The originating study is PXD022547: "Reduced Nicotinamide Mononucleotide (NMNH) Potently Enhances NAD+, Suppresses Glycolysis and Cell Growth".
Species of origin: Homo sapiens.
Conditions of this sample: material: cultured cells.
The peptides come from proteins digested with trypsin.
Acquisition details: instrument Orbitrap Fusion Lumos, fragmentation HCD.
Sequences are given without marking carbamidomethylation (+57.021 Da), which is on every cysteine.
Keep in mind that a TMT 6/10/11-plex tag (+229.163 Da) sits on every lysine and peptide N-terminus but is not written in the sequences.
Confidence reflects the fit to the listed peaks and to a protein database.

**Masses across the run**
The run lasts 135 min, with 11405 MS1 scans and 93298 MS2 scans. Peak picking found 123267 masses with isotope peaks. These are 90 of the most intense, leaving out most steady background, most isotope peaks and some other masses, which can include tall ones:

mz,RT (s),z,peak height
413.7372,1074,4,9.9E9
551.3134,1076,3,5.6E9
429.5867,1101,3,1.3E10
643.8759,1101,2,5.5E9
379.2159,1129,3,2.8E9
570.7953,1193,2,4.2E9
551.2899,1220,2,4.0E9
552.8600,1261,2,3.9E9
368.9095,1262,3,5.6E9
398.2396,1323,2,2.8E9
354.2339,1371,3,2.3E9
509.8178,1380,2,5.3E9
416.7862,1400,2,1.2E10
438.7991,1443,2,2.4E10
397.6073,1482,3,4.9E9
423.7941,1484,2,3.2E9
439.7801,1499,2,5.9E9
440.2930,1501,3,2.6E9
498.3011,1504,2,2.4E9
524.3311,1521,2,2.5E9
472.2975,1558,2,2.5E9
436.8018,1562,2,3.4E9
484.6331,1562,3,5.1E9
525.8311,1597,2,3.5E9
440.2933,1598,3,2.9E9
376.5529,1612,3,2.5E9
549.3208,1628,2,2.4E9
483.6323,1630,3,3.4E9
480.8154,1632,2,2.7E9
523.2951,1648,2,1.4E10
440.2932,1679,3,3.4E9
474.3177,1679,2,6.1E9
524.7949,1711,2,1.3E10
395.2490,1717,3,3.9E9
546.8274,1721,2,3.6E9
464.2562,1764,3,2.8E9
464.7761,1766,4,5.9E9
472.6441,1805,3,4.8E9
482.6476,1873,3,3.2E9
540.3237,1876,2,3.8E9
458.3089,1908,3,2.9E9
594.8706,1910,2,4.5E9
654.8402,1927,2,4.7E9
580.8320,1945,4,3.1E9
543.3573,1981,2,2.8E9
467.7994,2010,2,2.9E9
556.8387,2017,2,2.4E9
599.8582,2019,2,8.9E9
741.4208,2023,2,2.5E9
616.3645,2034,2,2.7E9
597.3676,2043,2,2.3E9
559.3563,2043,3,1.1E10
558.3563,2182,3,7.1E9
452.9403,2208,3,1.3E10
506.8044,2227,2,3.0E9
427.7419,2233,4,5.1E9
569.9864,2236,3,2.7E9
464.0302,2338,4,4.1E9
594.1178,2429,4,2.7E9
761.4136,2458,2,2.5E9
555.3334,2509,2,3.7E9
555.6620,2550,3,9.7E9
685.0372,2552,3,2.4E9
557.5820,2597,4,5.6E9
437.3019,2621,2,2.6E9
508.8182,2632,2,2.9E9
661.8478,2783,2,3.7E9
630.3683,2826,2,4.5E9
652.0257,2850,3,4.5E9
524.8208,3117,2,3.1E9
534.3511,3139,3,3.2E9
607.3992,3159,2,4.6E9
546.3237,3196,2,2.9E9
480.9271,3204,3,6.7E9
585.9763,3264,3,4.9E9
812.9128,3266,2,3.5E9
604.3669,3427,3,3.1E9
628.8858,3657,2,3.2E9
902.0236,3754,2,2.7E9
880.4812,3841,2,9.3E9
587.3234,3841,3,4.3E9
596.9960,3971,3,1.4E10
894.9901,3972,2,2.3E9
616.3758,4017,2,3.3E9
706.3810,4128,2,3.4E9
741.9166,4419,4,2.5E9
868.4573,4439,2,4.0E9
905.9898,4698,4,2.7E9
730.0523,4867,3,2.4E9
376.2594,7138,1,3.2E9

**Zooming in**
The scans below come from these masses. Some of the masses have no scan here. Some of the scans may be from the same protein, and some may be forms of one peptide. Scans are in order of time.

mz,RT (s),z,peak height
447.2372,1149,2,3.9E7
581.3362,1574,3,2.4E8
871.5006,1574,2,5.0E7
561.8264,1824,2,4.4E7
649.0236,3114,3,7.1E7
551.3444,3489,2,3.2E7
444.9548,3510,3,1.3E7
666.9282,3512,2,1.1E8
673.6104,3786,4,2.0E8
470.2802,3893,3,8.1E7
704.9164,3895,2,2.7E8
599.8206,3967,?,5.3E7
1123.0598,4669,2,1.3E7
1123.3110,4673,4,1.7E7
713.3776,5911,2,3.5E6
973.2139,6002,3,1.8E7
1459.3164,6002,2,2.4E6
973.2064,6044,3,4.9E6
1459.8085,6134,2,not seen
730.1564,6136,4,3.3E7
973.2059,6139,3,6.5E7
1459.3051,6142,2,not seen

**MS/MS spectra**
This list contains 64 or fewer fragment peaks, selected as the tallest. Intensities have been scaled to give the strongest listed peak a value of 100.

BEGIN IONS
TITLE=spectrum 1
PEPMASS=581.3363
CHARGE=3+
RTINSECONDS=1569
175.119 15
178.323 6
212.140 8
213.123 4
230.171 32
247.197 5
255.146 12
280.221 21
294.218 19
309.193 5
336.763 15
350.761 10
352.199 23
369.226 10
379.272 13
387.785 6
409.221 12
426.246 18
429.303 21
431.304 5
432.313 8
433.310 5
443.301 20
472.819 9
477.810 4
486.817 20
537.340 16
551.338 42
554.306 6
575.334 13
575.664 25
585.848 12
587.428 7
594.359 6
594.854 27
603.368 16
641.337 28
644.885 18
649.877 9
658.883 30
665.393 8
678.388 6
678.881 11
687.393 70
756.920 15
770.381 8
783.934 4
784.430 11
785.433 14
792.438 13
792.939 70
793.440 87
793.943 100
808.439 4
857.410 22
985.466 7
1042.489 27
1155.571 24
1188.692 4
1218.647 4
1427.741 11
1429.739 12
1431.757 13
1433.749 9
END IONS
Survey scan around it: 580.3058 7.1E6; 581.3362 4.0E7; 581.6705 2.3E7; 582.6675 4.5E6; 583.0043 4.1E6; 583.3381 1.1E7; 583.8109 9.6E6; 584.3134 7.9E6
Peak identities: y1 +R at 175.119, y3 +PP at 369.226, y4 +G at 426.246, y5 +Q at 554.306, y6 +S at 641.337, y7 +E at 770.381, y8 +S at 857.410, y9 +Q at 985.466, y10 +G at 1042.489, y11 +L at 1155.571, b1 +K at 587.428, b1^2 at 294.218, b2^2 +L at 350.761, b3^2 +G at 379.272, b4^2 +Q at 443.301, b5^2 +S at 486.817, b6^2 +E at 551.338, b7 +S at 1188.692, b7^2 at 594.854, b8^2 +Q at 658.883, b9^2 +G at 687.393, y2-17 at 255.146, y3-17 at 352.199, y4-17 at 409.221, b5-18^2 at 477.810, b7-18^2 at 585.848, b8-18^2 at 649.877, b9-18^2 at 678.388, b9-17^2 at 678.881, prec-18^3 at 575.334, prec-17^3 at 575.664, cleaved tag at 230.171
Hits:
- KLGQSESQGPPR (prob. 99%)

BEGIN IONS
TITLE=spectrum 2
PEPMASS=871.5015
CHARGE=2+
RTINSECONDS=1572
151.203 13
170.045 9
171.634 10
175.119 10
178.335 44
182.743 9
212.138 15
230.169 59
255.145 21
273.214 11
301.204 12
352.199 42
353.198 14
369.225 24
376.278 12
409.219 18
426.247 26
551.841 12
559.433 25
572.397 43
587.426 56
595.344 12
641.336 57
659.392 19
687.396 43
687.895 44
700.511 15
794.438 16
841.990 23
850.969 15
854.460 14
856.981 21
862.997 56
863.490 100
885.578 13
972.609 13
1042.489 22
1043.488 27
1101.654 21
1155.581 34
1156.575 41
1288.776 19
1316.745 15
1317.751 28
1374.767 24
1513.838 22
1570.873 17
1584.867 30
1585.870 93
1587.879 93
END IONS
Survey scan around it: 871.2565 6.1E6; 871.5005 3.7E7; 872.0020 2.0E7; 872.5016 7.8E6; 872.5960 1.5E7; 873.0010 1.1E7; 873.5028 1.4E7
Same neutral mass as scan 1, in a different charge state and at about the same time. The peaks in common include scan 1's b1, b9^2, y1, y3, y4, y6, y10 and y11.
Peak identities: y1 +R at 175.119, y3 +PP at 369.225, y4 +G at 426.247, y6 +SQ at 641.336, y10 at 1042.489, y11 +L at 1155.581, b1 +K at 587.426, b2 +L at 700.511, b4 +GQ at 885.578, b5 +S at 972.609, b6 +E at 1101.654, b8 +SQ at 1316.745, b9^2 +G at 687.396, y2-17 at 255.145, y3-17 at 352.199, y4-17 at 409.219, a1 at 559.433, prec-17^2 at 862.997, cleaved tag at 230.169, b9^2 M+1 at 687.895, y10 M+1 at 1043.488, y11 M+1 at 1156.575
Hits:
- KLGQSESQGPPR (prob. 99%)

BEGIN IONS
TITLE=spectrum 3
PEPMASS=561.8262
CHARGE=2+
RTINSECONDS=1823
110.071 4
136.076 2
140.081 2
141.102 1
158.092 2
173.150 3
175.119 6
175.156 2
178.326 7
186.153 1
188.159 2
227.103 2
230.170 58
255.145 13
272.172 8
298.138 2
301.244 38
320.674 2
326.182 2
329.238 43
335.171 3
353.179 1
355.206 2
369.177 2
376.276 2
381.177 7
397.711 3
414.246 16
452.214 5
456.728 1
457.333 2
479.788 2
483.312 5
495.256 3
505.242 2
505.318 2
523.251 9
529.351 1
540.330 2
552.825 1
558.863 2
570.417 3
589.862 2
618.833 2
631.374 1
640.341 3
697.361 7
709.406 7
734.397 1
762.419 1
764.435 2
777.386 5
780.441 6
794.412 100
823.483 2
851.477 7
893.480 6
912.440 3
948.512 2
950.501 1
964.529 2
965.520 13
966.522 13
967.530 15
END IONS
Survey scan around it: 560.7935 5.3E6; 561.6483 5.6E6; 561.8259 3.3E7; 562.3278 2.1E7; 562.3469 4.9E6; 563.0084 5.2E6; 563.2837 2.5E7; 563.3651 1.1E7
Peak identities: y1 +R at 175.119, y2 +P at 272.172, y4 +AA at 414.246, y6 +PE at 640.341, y6^2 at 320.674, y7 +G at 697.361, y8 +P at 794.412, y8^2 at 397.711, b1 +V at 329.238, b3 +PG at 483.312, b5 +PE at 709.406, b6 +A at 780.441, b7 +A at 851.477, y1-17 at 158.092, y2-17 at 255.145, y3-17 at 326.182, y8-17 at 777.386, a1 at 301.244, a7 at 823.483, prec-18^2 at 552.825, PE internal at 227.103, PEA internal at 298.138, PEAA internal at 369.177, PGPE internal at 381.177, PGPEA internal at 452.214, PGPEAA internal at 523.251, cleaved tag at 230.170
Hits:
- VPGPEAAPR (prob. 99%)

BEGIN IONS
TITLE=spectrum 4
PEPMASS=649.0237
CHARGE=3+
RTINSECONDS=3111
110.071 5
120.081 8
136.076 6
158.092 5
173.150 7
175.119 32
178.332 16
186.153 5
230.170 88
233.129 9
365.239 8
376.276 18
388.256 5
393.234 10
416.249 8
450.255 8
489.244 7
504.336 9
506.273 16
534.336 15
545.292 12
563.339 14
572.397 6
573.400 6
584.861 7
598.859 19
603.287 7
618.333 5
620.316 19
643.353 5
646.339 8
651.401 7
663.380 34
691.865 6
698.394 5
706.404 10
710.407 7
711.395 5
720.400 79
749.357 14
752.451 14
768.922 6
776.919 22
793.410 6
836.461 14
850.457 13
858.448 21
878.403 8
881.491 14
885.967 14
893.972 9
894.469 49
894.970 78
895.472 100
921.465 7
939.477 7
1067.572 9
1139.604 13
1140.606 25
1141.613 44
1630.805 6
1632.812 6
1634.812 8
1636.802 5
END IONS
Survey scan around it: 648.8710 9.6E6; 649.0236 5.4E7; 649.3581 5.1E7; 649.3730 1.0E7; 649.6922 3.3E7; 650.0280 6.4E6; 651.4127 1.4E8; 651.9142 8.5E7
Peak identities: y1 +R at 175.119, y4 +PYA at 506.273, y5 +N at 620.316, y6 +E at 749.357, y7 +E at 878.403, y8^2 +K at 618.333, y9^2 +F at 691.865, y11^2 +GL at 776.919, b1 +Y at 393.234, b2 +G at 450.255, b3 +L at 563.339, b4 +F at 710.407, b5^2 +K at 534.336, b6^2 +E at 598.859, b7^2 +E at 663.380, b8^2 +N at 720.400, b9^2 +P at 768.922, b10^2 +Y at 850.457, y1-17 at 158.092, y4-17 at 489.244, y5-17 at 603.287, b8-18^2 at 711.395, a1 at 365.239, prec-17^3 at 643.353, imm F at 120.081, imm Y at 136.076, cleaved tag at 230.170
Hits:
- YGLFKEENPYAR (prob. 99%)

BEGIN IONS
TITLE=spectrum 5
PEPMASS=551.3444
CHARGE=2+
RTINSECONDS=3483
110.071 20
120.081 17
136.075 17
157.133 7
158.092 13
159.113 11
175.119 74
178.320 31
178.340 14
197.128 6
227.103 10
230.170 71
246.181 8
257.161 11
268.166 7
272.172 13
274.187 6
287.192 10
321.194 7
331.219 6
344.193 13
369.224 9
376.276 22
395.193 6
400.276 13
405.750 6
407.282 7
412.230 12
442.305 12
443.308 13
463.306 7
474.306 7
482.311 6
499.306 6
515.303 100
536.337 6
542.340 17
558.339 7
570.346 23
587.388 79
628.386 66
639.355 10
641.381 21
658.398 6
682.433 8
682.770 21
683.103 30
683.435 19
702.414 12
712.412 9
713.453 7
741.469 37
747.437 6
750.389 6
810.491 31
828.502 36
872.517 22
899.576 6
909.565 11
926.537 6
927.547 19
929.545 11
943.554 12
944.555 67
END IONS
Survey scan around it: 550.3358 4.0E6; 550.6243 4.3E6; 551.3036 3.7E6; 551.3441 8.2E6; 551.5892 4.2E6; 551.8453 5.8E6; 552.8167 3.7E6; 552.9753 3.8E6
Peak identities: y1 +R at 175.119, y2 +V at 274.187, y4 +IS at 474.306, y5 +L at 587.388, y6 +D at 702.414, b1 +G at 287.192, b2 +L at 400.276, b3 +D at 515.303, b4 +L at 628.386, b5 +I at 741.469, b6 +S at 828.502, y1-17 at 158.092, y2-17 at 257.161, y3-17 at 344.193, b6-18 at 810.491, b7-18 at 909.565, prec-18^2 at 542.340, cleaved tag at 230.170
Hits:
- GLDLISVR (prob. 99%)

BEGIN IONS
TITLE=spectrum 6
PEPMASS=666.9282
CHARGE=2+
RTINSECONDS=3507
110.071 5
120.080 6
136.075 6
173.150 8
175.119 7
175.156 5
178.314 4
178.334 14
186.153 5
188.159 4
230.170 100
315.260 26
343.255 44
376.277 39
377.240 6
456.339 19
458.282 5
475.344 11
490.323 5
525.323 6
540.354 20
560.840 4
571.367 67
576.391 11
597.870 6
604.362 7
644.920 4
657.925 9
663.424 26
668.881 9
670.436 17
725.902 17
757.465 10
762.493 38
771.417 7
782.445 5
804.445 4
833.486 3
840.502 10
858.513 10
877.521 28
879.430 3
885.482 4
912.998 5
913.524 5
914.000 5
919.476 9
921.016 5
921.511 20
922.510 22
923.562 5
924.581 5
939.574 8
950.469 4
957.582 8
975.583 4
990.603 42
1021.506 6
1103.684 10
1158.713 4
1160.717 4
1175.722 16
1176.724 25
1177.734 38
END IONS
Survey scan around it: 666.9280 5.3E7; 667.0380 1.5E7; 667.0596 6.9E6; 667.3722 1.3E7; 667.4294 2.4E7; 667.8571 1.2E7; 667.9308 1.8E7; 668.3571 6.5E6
Peak identities: y1 +K at 376.277, y2 +V at 475.344, y3 +T at 576.391, y4 +S at 663.424, y5 +V at 762.493, y6 +D at 877.521, y7 +I at 990.603, b1 +I at 343.255, b2 +I at 456.339, b3 +D at 571.367, b4 +V at 670.436, b5 +S at 757.465, b6 +T at 858.513, b7 +V at 957.582, b6-18 at 840.502, b7-18 at 939.574, a1 at 315.260, prec-18^2 at 657.925, cleaved tag at 230.170
Hits:
- IIDVSTVK (prob. 99%)

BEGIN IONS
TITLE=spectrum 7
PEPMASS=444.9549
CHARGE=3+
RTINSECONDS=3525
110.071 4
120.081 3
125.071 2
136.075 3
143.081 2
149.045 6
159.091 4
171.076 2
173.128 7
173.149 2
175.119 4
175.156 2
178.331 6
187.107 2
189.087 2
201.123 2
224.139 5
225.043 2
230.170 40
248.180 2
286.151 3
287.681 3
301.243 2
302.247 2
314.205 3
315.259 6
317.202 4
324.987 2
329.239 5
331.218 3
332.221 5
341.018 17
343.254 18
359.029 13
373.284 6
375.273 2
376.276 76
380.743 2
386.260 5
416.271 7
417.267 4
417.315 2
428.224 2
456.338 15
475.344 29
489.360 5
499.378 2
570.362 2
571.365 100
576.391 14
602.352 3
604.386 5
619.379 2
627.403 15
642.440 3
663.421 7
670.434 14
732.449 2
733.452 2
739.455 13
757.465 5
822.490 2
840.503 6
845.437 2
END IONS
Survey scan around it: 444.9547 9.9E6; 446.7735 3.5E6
Same neutral mass as scan 6, in a different charge state and at about the same time. Recurring here: that scan's b2, b3, b4, b5, y1, y2, y3 and y4.
Peak identities: y1 +K at 376.276, y2 +V at 475.344, y3 +T at 576.391, y4 +S at 663.421, b1 +I at 343.254, b2 +I at 456.338, b3 +D at 571.365, b4 +V at 670.434, b5 +S at 757.465, b5-18 at 739.455, b6-18 at 840.503, a1 at 315.259, a4 at 642.440, ST-18 internal at 171.076, TV-28 internal at 173.128, VS internal at 187.107, ST internal at 189.087, TV internal at 201.123, cleaved tag at 230.170
Hits:
- IIDVSTVK (prob. 99%)

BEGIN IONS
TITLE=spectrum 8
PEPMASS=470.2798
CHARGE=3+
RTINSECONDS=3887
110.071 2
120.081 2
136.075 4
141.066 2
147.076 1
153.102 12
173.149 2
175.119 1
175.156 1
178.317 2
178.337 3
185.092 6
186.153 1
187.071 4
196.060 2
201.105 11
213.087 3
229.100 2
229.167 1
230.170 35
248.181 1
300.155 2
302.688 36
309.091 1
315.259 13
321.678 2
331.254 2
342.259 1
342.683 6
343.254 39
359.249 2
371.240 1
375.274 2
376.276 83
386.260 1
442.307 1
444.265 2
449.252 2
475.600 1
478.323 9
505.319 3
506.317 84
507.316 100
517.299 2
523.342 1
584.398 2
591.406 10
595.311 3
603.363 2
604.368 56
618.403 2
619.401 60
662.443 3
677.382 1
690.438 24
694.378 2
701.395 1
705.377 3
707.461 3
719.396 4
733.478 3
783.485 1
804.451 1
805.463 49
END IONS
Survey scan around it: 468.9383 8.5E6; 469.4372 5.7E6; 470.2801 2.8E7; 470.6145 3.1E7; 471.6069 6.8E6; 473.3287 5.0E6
Peak identities: y1 +K at 376.276, y2 +M at 507.316, y3 +P at 604.368, y3^2 at 302.688, y4 +D at 719.396, b1 +L at 343.254, b2 +Y at 506.317, b3 +L at 619.401, b4 +A at 690.438, b5 +D at 805.463, y1-17 at 359.249, a1 at 315.259, a2 at 478.323, a3 at 591.406, a4 at 662.443, DP-28 internal at 185.092, AD internal at 187.071, PM-28 internal at 201.105, DP internal at 213.087, PM internal at 229.100, LAD internal at 300.155, imm Y at 136.075, cleaved tag at 230.170
Hits:
- LYLADPMK (prob. 99%)

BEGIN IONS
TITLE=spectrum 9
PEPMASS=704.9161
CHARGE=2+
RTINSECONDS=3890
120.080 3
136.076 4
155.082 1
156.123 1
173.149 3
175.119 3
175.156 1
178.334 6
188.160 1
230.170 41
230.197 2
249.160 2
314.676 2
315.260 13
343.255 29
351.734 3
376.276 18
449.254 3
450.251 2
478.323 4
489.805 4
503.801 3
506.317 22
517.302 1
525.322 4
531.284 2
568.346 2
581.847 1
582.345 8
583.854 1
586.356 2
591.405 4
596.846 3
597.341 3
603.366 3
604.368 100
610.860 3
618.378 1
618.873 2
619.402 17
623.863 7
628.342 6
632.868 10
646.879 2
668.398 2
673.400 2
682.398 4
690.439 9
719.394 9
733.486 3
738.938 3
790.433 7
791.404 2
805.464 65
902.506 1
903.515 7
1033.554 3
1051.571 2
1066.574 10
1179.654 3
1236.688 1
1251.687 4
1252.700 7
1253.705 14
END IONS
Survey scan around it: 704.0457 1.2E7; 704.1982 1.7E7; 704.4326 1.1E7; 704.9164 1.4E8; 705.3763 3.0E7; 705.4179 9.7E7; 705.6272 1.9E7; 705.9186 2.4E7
Same neutral mass as scan 8, at another charge and at about the same time. Recurring here: that scan's b1, b2, b3, b4, b5, y1, y3 and y4.
Peak identities: y1 +K at 376.276, y3 +PM at 604.368, y4 +D at 719.394, y5 +A at 790.433, y6 +L at 903.515, y7 +Y at 1066.574, b1 +L at 343.255, b2 +Y at 506.317, b3 +L at 619.402, b4 +A at 690.439, b5 +D at 805.464, b7 +PM at 1033.554, y3-18 at 586.356, a1 at 315.260, a2 at 478.323, a3 at 591.405, imm Y at 136.076, cleaved tag at 230.170
Hits:
- LYLADPMK (prob. 99%)

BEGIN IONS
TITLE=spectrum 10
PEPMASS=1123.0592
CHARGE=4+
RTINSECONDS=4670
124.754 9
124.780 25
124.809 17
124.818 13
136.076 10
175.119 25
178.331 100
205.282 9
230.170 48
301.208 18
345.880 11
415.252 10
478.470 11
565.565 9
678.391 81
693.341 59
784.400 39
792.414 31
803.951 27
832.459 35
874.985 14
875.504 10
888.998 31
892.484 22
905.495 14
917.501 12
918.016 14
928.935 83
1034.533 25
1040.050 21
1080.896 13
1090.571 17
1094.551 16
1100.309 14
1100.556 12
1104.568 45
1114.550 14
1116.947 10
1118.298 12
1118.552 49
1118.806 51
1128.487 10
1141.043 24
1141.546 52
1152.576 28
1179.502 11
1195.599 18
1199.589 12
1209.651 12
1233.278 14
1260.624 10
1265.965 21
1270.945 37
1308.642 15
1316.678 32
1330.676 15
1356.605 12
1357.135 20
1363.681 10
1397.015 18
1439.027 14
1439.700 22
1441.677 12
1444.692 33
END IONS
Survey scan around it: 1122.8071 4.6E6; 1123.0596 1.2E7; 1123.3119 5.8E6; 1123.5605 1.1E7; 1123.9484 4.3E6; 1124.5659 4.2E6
Peak identities: y1 +R at 175.119, y5 at 678.391, y7 +VD at 892.484, y9 +SD at 1094.551, y13^2 at 784.400, y15^2 +CE at 928.935, y19^2 at 1141.043, y23^2 at 1356.605, y25^2 +GI at 1441.677, y31^3 at 1265.965, b1 +A at 301.208, b2 +N at 415.252, b4 +YD at 693.341, b5 +V at 792.414, b6 +L at 905.495, b7 +E at 1034.533, b10^2 +SQK at 803.951, b11^2 +G at 832.459, b12^2 +I at 888.998, b13^2 +G at 917.501, b15^2 +MN at 1040.050, b16^2 +E at 1104.568, b18^2 +PL at 1209.651, b20^2 +VD at 1316.678, b28^3 at 1199.589, b30^3 +VD at 1270.945, b31^3 +L at 1308.642, y11-17 at 1330.676, prec-18^4 at 1118.298, prec-17^4 at 1118.552, imm Y at 136.076, cleaved tag at 230.170, prec-17^4 M+1 at 1118.806, y19^2 M+1 at 1141.546
Hits:
- ANYDVLESQKGIGMNEPLVDCEGYPRSDVDLYQVR via the M+1 peak (prob. 99%)

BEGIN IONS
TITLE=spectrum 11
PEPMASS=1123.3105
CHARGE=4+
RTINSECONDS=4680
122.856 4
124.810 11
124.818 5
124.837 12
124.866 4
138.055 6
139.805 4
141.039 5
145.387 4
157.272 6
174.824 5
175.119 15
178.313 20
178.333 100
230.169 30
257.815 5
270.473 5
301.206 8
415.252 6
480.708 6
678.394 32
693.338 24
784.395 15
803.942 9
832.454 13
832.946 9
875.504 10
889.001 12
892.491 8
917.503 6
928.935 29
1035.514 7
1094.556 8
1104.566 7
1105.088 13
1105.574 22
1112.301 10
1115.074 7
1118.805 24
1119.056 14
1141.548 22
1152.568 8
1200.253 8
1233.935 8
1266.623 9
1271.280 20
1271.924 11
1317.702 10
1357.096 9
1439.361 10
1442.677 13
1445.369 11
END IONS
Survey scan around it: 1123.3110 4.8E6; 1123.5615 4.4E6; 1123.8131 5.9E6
Peak identities: y1 +R at 175.119, y5 at 678.394, y7 +VD at 892.491, y9 +SD at 1094.556, y13^2 at 784.395, y15^2 +CE at 928.935, b1 +A at 301.206, b2 +N at 415.252, b4 +YD at 693.338, b10^2 at 803.942, b11^2 +G at 832.454, b12^2 +I at 889.001, b13^2 +G at 917.503, b16^2 +MNE at 1104.566, cleaved tag at 230.169
Hits:
- ANYDVLESQKGIGMNEPLVDCEGYPRSDVDLYQVR via the M+2 peak (prob. 90%)

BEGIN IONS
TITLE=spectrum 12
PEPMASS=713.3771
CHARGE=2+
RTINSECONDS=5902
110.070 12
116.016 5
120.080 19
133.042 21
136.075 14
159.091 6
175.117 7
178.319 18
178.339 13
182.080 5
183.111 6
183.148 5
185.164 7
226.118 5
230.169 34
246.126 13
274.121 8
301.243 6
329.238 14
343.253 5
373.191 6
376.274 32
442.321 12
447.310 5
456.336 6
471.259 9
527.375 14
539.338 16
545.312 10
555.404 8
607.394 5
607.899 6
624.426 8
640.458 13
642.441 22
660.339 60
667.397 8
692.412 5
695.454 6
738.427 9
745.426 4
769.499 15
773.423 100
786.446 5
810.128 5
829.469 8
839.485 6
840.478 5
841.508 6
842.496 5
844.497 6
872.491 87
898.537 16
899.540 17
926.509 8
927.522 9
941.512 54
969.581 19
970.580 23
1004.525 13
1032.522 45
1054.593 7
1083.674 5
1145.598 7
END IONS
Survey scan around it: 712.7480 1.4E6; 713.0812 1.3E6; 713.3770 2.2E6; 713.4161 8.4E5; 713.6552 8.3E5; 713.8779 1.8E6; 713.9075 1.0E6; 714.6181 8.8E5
Peak identities: y1 +Y at 182.080, b1 +V at 329.238, b3 +TD at 545.312, b4 +D at 660.339, b5 +L at 773.423, b6 +V at 872.491, b7 +C at 1032.522, b8 +L at 1145.598, a1 at 301.243, a5 at 745.426, a6 at 844.497, a7 at 1004.525, LVC internal at 373.191, imm C(cam) at 133.042, imm Y at 136.075, cleaved tag at 230.169
Hits:
- VTDDLVCLVY (prob. 99%)

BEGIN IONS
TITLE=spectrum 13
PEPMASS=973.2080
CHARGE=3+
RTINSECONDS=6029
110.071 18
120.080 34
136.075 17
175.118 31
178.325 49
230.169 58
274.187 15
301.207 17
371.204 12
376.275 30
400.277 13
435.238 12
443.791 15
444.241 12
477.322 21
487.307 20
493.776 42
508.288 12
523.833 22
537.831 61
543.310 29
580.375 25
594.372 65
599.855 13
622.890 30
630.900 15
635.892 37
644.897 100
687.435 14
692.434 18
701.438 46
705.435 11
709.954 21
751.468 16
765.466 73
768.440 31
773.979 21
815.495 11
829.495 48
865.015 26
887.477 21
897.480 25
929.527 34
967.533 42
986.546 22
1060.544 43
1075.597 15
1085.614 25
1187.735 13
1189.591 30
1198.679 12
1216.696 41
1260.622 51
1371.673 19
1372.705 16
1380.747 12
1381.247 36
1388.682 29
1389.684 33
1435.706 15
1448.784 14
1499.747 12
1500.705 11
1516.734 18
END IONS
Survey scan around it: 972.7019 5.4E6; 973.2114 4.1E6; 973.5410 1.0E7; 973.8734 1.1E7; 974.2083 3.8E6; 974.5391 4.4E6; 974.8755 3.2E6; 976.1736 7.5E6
Peak identities: y1 +R at 175.118, y2 +V at 274.187, y4 +SF at 508.288, y6 +FL at 768.440, y7 +E at 897.480, y8 +Y at 1060.544, y9 +E at 1189.591, y10 +A at 1260.622, y11 +Q at 1388.682, y12 +Q at 1516.734, b1 +A at 301.207, b2 +V at 400.277, b4^2 +KE at 443.791, b5^2 +S at 487.307, b6^2 +T at 537.831, b7 +I at 1187.735, b7^2 at 594.372, b8^2 +T at 644.897, b9^2 +L at 701.438, b10^2 +Q at 765.466, b11^2 +Q at 829.495, b12^2 +A at 865.015, b13^2 +E at 929.527, b15^2 +YE at 1075.597, b8-18^2 at 635.892, b9-18^2 at 692.434, prec-17^3 at 967.533, imm F at 120.080, imm Y at 136.075, cleaved tag at 230.169, y11 M+1 at 1389.684
Hits:
- AVKESTITLQQAEYEFLSFVR (prob. 99%)
Probable second peptide in the scan: LNSNTQVVLLSATMPSDVLEVTK, 3+, precursor 973.21. Ions: y1 at 376.275, y2 at 477.322, y4 at 705.435, b6 at 887.477, b7 at 986.546, b8 at 1085.614, y9 at 1216.696, y11 at 1448.784

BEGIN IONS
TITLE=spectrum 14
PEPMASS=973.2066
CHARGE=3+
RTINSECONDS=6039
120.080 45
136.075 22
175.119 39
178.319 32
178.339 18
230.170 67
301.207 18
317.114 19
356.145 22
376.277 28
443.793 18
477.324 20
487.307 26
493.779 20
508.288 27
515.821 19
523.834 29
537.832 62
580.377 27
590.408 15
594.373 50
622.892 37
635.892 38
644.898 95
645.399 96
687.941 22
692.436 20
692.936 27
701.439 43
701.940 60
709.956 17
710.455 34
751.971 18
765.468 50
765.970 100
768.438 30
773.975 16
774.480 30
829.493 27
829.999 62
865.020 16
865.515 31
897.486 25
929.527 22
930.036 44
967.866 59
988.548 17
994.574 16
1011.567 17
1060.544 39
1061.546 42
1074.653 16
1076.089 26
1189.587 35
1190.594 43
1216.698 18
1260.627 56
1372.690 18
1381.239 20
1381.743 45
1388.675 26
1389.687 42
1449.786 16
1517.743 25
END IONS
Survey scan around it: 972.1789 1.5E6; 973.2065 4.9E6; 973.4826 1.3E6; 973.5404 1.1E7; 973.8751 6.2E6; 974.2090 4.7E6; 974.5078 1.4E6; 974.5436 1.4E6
Same precursor as scan 13 and at about the same time. Recurring here: that scan's y1, y4, y6, y7, y8, y9, y10 and y11.
Peak identities: y1 +R at 175.119, y4 +SFV at 508.288, y6 +FL at 768.438, y7 +E at 897.486, y8 +Y at 1060.544, y9 +E at 1189.587, y10 +A at 1260.627, y11 +Q at 1388.675, b1 +A at 301.207, b4^2 +VKE at 443.793, b5^2 +S at 487.307, b6 +T at 1074.653, b6^2 at 537.832, b7^2 +I at 594.373, b8^2 +T at 644.898, b9^2 +L at 701.439, b10^2 +Q at 765.468, b11^2 +Q at 829.493, b12^2 +A at 865.020, b13^2 +E at 929.527, b8-18^2 at 635.892, b9-18^2 at 692.436, imm F at 120.080, imm Y at 136.075, cleaved tag at 230.170, b8^2 M+1 at 645.399, b9-18^2 M+1 at 692.936, b9^2 M+1 at 701.940, b12^2 M+1 at 865.515, b13^2 M+1 at 930.036, y8 M+1 at 1061.546, y9 M+1 at 1190.594, y11 M+1 at 1389.687
Hits:
- AVKESTITLQQAEYEFLSFVR (prob. 99%)

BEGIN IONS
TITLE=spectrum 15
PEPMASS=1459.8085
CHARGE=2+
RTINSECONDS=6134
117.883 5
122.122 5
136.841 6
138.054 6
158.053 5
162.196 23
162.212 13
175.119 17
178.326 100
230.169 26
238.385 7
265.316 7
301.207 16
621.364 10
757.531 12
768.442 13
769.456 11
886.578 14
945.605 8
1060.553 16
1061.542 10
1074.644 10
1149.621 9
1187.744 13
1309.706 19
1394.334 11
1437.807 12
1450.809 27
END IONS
Peak identities: y1 +R at 175.119, y5 at 621.364, y6 +F at 768.442, y8 +YE at 1060.553, b1 +A at 301.207, b3 +VK at 757.531, b4 +E at 886.578, b6 +ST at 1074.644, b7 +I at 1187.744, prec-17^2 at 1450.809, cleaved tag at 230.169
Hits:
- AVKESTITLQQAEYEFLSFVR via the M+1 peak (prob. 90%)

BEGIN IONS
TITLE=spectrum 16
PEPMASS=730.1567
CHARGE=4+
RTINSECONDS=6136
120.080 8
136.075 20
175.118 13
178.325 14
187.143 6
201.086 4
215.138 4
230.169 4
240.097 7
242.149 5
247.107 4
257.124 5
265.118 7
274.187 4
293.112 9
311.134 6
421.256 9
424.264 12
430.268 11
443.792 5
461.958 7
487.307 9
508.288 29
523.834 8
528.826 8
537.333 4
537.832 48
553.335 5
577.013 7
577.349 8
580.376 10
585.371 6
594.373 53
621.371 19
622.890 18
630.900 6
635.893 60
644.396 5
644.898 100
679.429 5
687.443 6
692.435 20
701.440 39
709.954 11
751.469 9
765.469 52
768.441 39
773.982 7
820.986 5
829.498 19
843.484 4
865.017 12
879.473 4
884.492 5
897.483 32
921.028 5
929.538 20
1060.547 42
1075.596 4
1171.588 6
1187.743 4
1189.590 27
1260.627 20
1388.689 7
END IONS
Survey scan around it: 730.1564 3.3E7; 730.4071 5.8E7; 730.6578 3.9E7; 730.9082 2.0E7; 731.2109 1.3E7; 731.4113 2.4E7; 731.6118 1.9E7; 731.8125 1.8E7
The same neutral mass as scan 14, at another charge, but 2 min later. The peaks in common include scan 14's y1, y4, y6, y7, y8, y9, y10 and y11.
Peak identities: y1 +R at 175.118, y2 +V at 274.187, y3 +F at 421.256, y4 +S at 508.288, y5 +L at 621.371, y6 +F at 768.441, y7 +E at 897.483, y8 +Y at 1060.547, y9 +E at 1189.590, y10 +A at 1260.627, y11 +Q at 1388.689, b4^2 at 443.792, b5^2 +S at 487.307, b6^2 +T at 537.832, b7 +I at 1187.743, b7^2 at 594.373, b8^2 +T at 644.898, b9^2 +L at 701.440, b10^2 +Q at 765.469, b11^2 +Q at 829.498, b12^2 +A at 865.017, b13^2 +E at 929.538, b15^2 +YE at 1075.596, y7-18 at 879.473, y9-18 at 1171.588, b6-18^2 at 528.826, b7-18^2 at 585.371, b8-18^2 at 635.893, b9-18^2 at 692.435, b11-17^2 at 820.986, b13-17^2 at 921.028, TI-28 internal at 187.143, AE internal at 201.086, TI internal at 215.138, LQ internal at 242.149, QQ internal at 257.124, EY-28 internal at 265.118, EY internal at 293.112, imm F at 120.080, imm Y at 136.075, cleaved tag at 230.169
Hits:
- AVKESTITLQQAEYEFLSFVR (prob. 99%)

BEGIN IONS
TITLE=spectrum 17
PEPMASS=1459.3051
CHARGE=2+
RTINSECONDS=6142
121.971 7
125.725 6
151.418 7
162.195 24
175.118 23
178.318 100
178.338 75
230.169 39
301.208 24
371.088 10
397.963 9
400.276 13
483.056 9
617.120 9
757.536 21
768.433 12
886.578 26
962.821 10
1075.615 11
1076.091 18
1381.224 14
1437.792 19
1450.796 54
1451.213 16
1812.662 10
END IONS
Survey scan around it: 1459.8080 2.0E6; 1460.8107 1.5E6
The same neutral mass as scan 14, in a different charge state, but 2 min later. The peaks in common include scan 14's b1, y1 and y6.
Peak identities: y1 +R at 175.118, y6 at 768.433, b1 +A at 301.208, b2 +V at 400.276, b3 +K at 757.536, b4 +E at 886.578, prec-17^2 at 1450.796, cleaved tag at 230.169
Hits:
- AVKESTITLQQAEYEFLSFVR (prob. 90%)

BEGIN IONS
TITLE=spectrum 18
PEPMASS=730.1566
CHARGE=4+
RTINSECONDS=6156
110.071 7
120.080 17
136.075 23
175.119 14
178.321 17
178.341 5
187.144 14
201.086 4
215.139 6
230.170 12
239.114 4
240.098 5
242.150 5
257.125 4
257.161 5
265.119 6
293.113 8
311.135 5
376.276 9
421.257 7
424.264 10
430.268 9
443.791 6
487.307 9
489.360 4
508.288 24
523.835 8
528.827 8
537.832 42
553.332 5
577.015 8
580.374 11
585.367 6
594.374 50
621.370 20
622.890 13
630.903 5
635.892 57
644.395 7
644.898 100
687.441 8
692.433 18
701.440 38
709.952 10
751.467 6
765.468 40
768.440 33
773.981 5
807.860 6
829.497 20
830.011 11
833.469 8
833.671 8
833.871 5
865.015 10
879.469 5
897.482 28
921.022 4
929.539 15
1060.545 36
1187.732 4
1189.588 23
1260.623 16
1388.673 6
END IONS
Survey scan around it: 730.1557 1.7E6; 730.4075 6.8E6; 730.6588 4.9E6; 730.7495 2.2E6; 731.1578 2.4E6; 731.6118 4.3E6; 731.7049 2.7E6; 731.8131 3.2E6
The same precursor as scan 16 and at about the same time. Recurring here: scan 16's y4, y5, y6, y7, y8, y9, y10 and y11.
Peak identities: y1 +R at 175.119, y3 +FV at 421.257, y4 +S at 508.288, y5 +L at 621.370, y6 +F at 768.440, y7 +E at 897.482, y8 +Y at 1060.545, y9 +E at 1189.588, y10 +A at 1260.623, y11 +Q at 1388.673, b4^2 at 443.791, b5^2 +S at 487.307, b6^2 +T at 537.832, b7 +I at 1187.732, b7^2 at 594.374, b8^2 +T at 644.898, b9^2 +L at 701.440, b10^2 +Q at 765.468, b11^2 +Q at 829.497, b12^2 +A at 865.015, b13^2 +E at 929.539, y2-17 at 257.161, y7-18 at 879.469, b6-18^2 at 528.827, b7-18^2 at 585.367, b8-18^2 at 635.892, b9-18^2 at 692.433, b13-17^2 at 921.022, TI-28 internal at 187.144, AE internal at 201.086, TI internal at 215.139, LQ internal at 242.150, QQ internal at 257.125, EY-28 internal at 265.119, EY internal at 293.113, imm F at 120.080, imm Y at 136.075, cleaved tag at 230.170
Hits:
- AVKESTITLQQAEYEFLSFVR (prob. 99%)

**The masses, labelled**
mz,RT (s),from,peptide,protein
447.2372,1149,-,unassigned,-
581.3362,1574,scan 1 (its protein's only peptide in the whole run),KLGQSESQGPPR,PSMD9 (rests on one peptide)
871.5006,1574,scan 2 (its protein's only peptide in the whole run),KLGQSESQGPPR,PSMD9 (rests on one peptide)
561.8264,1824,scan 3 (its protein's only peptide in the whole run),VPGPEAAPR,PAXX (rests on one peptide)
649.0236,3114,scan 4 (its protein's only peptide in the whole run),YGLFKEENPYAR,PTTG1IP (rests on one peptide)
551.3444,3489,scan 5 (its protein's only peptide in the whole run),GLDLISVR,DDX59 (rests on one peptide)
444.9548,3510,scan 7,IIDVSTVK,REXO2
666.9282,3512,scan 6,IIDVSTVK,REXO2
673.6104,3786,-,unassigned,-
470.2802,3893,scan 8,LYLADPMK,SRP9
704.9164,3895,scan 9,LYLADPMK,SRP9
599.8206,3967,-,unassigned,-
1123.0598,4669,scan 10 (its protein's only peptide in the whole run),ANYDVLESQKGIGMNEPLVDCEGYPRSDVDLYQVR via the M+1 peak,PSMD9 (rests on one peptide)
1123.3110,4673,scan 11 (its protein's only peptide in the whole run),ANYDVLESQKGIGMNEPLVDCEGYPRSDVDLYQVR via the M+2 peak,PSMD9 (rests on one peptide)
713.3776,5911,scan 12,VTDDLVCLVY,SRP9
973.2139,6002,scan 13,AVKESTITLQQAEYEFLSFVR,REXO2
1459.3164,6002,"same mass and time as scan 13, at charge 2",AVKESTITLQQAEYEFLSFVR,REXO2
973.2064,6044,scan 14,AVKESTITLQQAEYEFLSFVR,REXO2
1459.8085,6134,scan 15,AVKESTITLQQAEYEFLSFVR via the M+1 peak,REXO2
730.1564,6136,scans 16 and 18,AVKESTITLQQAEYEFLSFVR,REXO2
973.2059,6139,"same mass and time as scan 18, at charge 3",AVKESTITLQQAEYEFLSFVR,REXO2
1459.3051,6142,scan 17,AVKESTITLQQAEYEFLSFVR,REXO2

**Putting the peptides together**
- Scans 1, 2, 10 and 11: 2 peptides of 26S proteasome non-ATPase regulatory subunit 9 (PSMD9, O00233). These scans cover residues 39-73 and 123-134 of its 223 residues.
- Scans 6, 7, 13, 14, 15, 16, 17 and 18: 2 peptides of Oligoribonuclease, mitochondrial (REXO2, Q9Y3B8). These scans cover residues 109-129 and 166-173 of its 237 residues.
- Scans 8, 9 and 12: 2 peptides of Signal recognition particle 9 kDa protein (SRP9, P49458). These scans cover residues 17-24 and 42-51 of its 86 residues.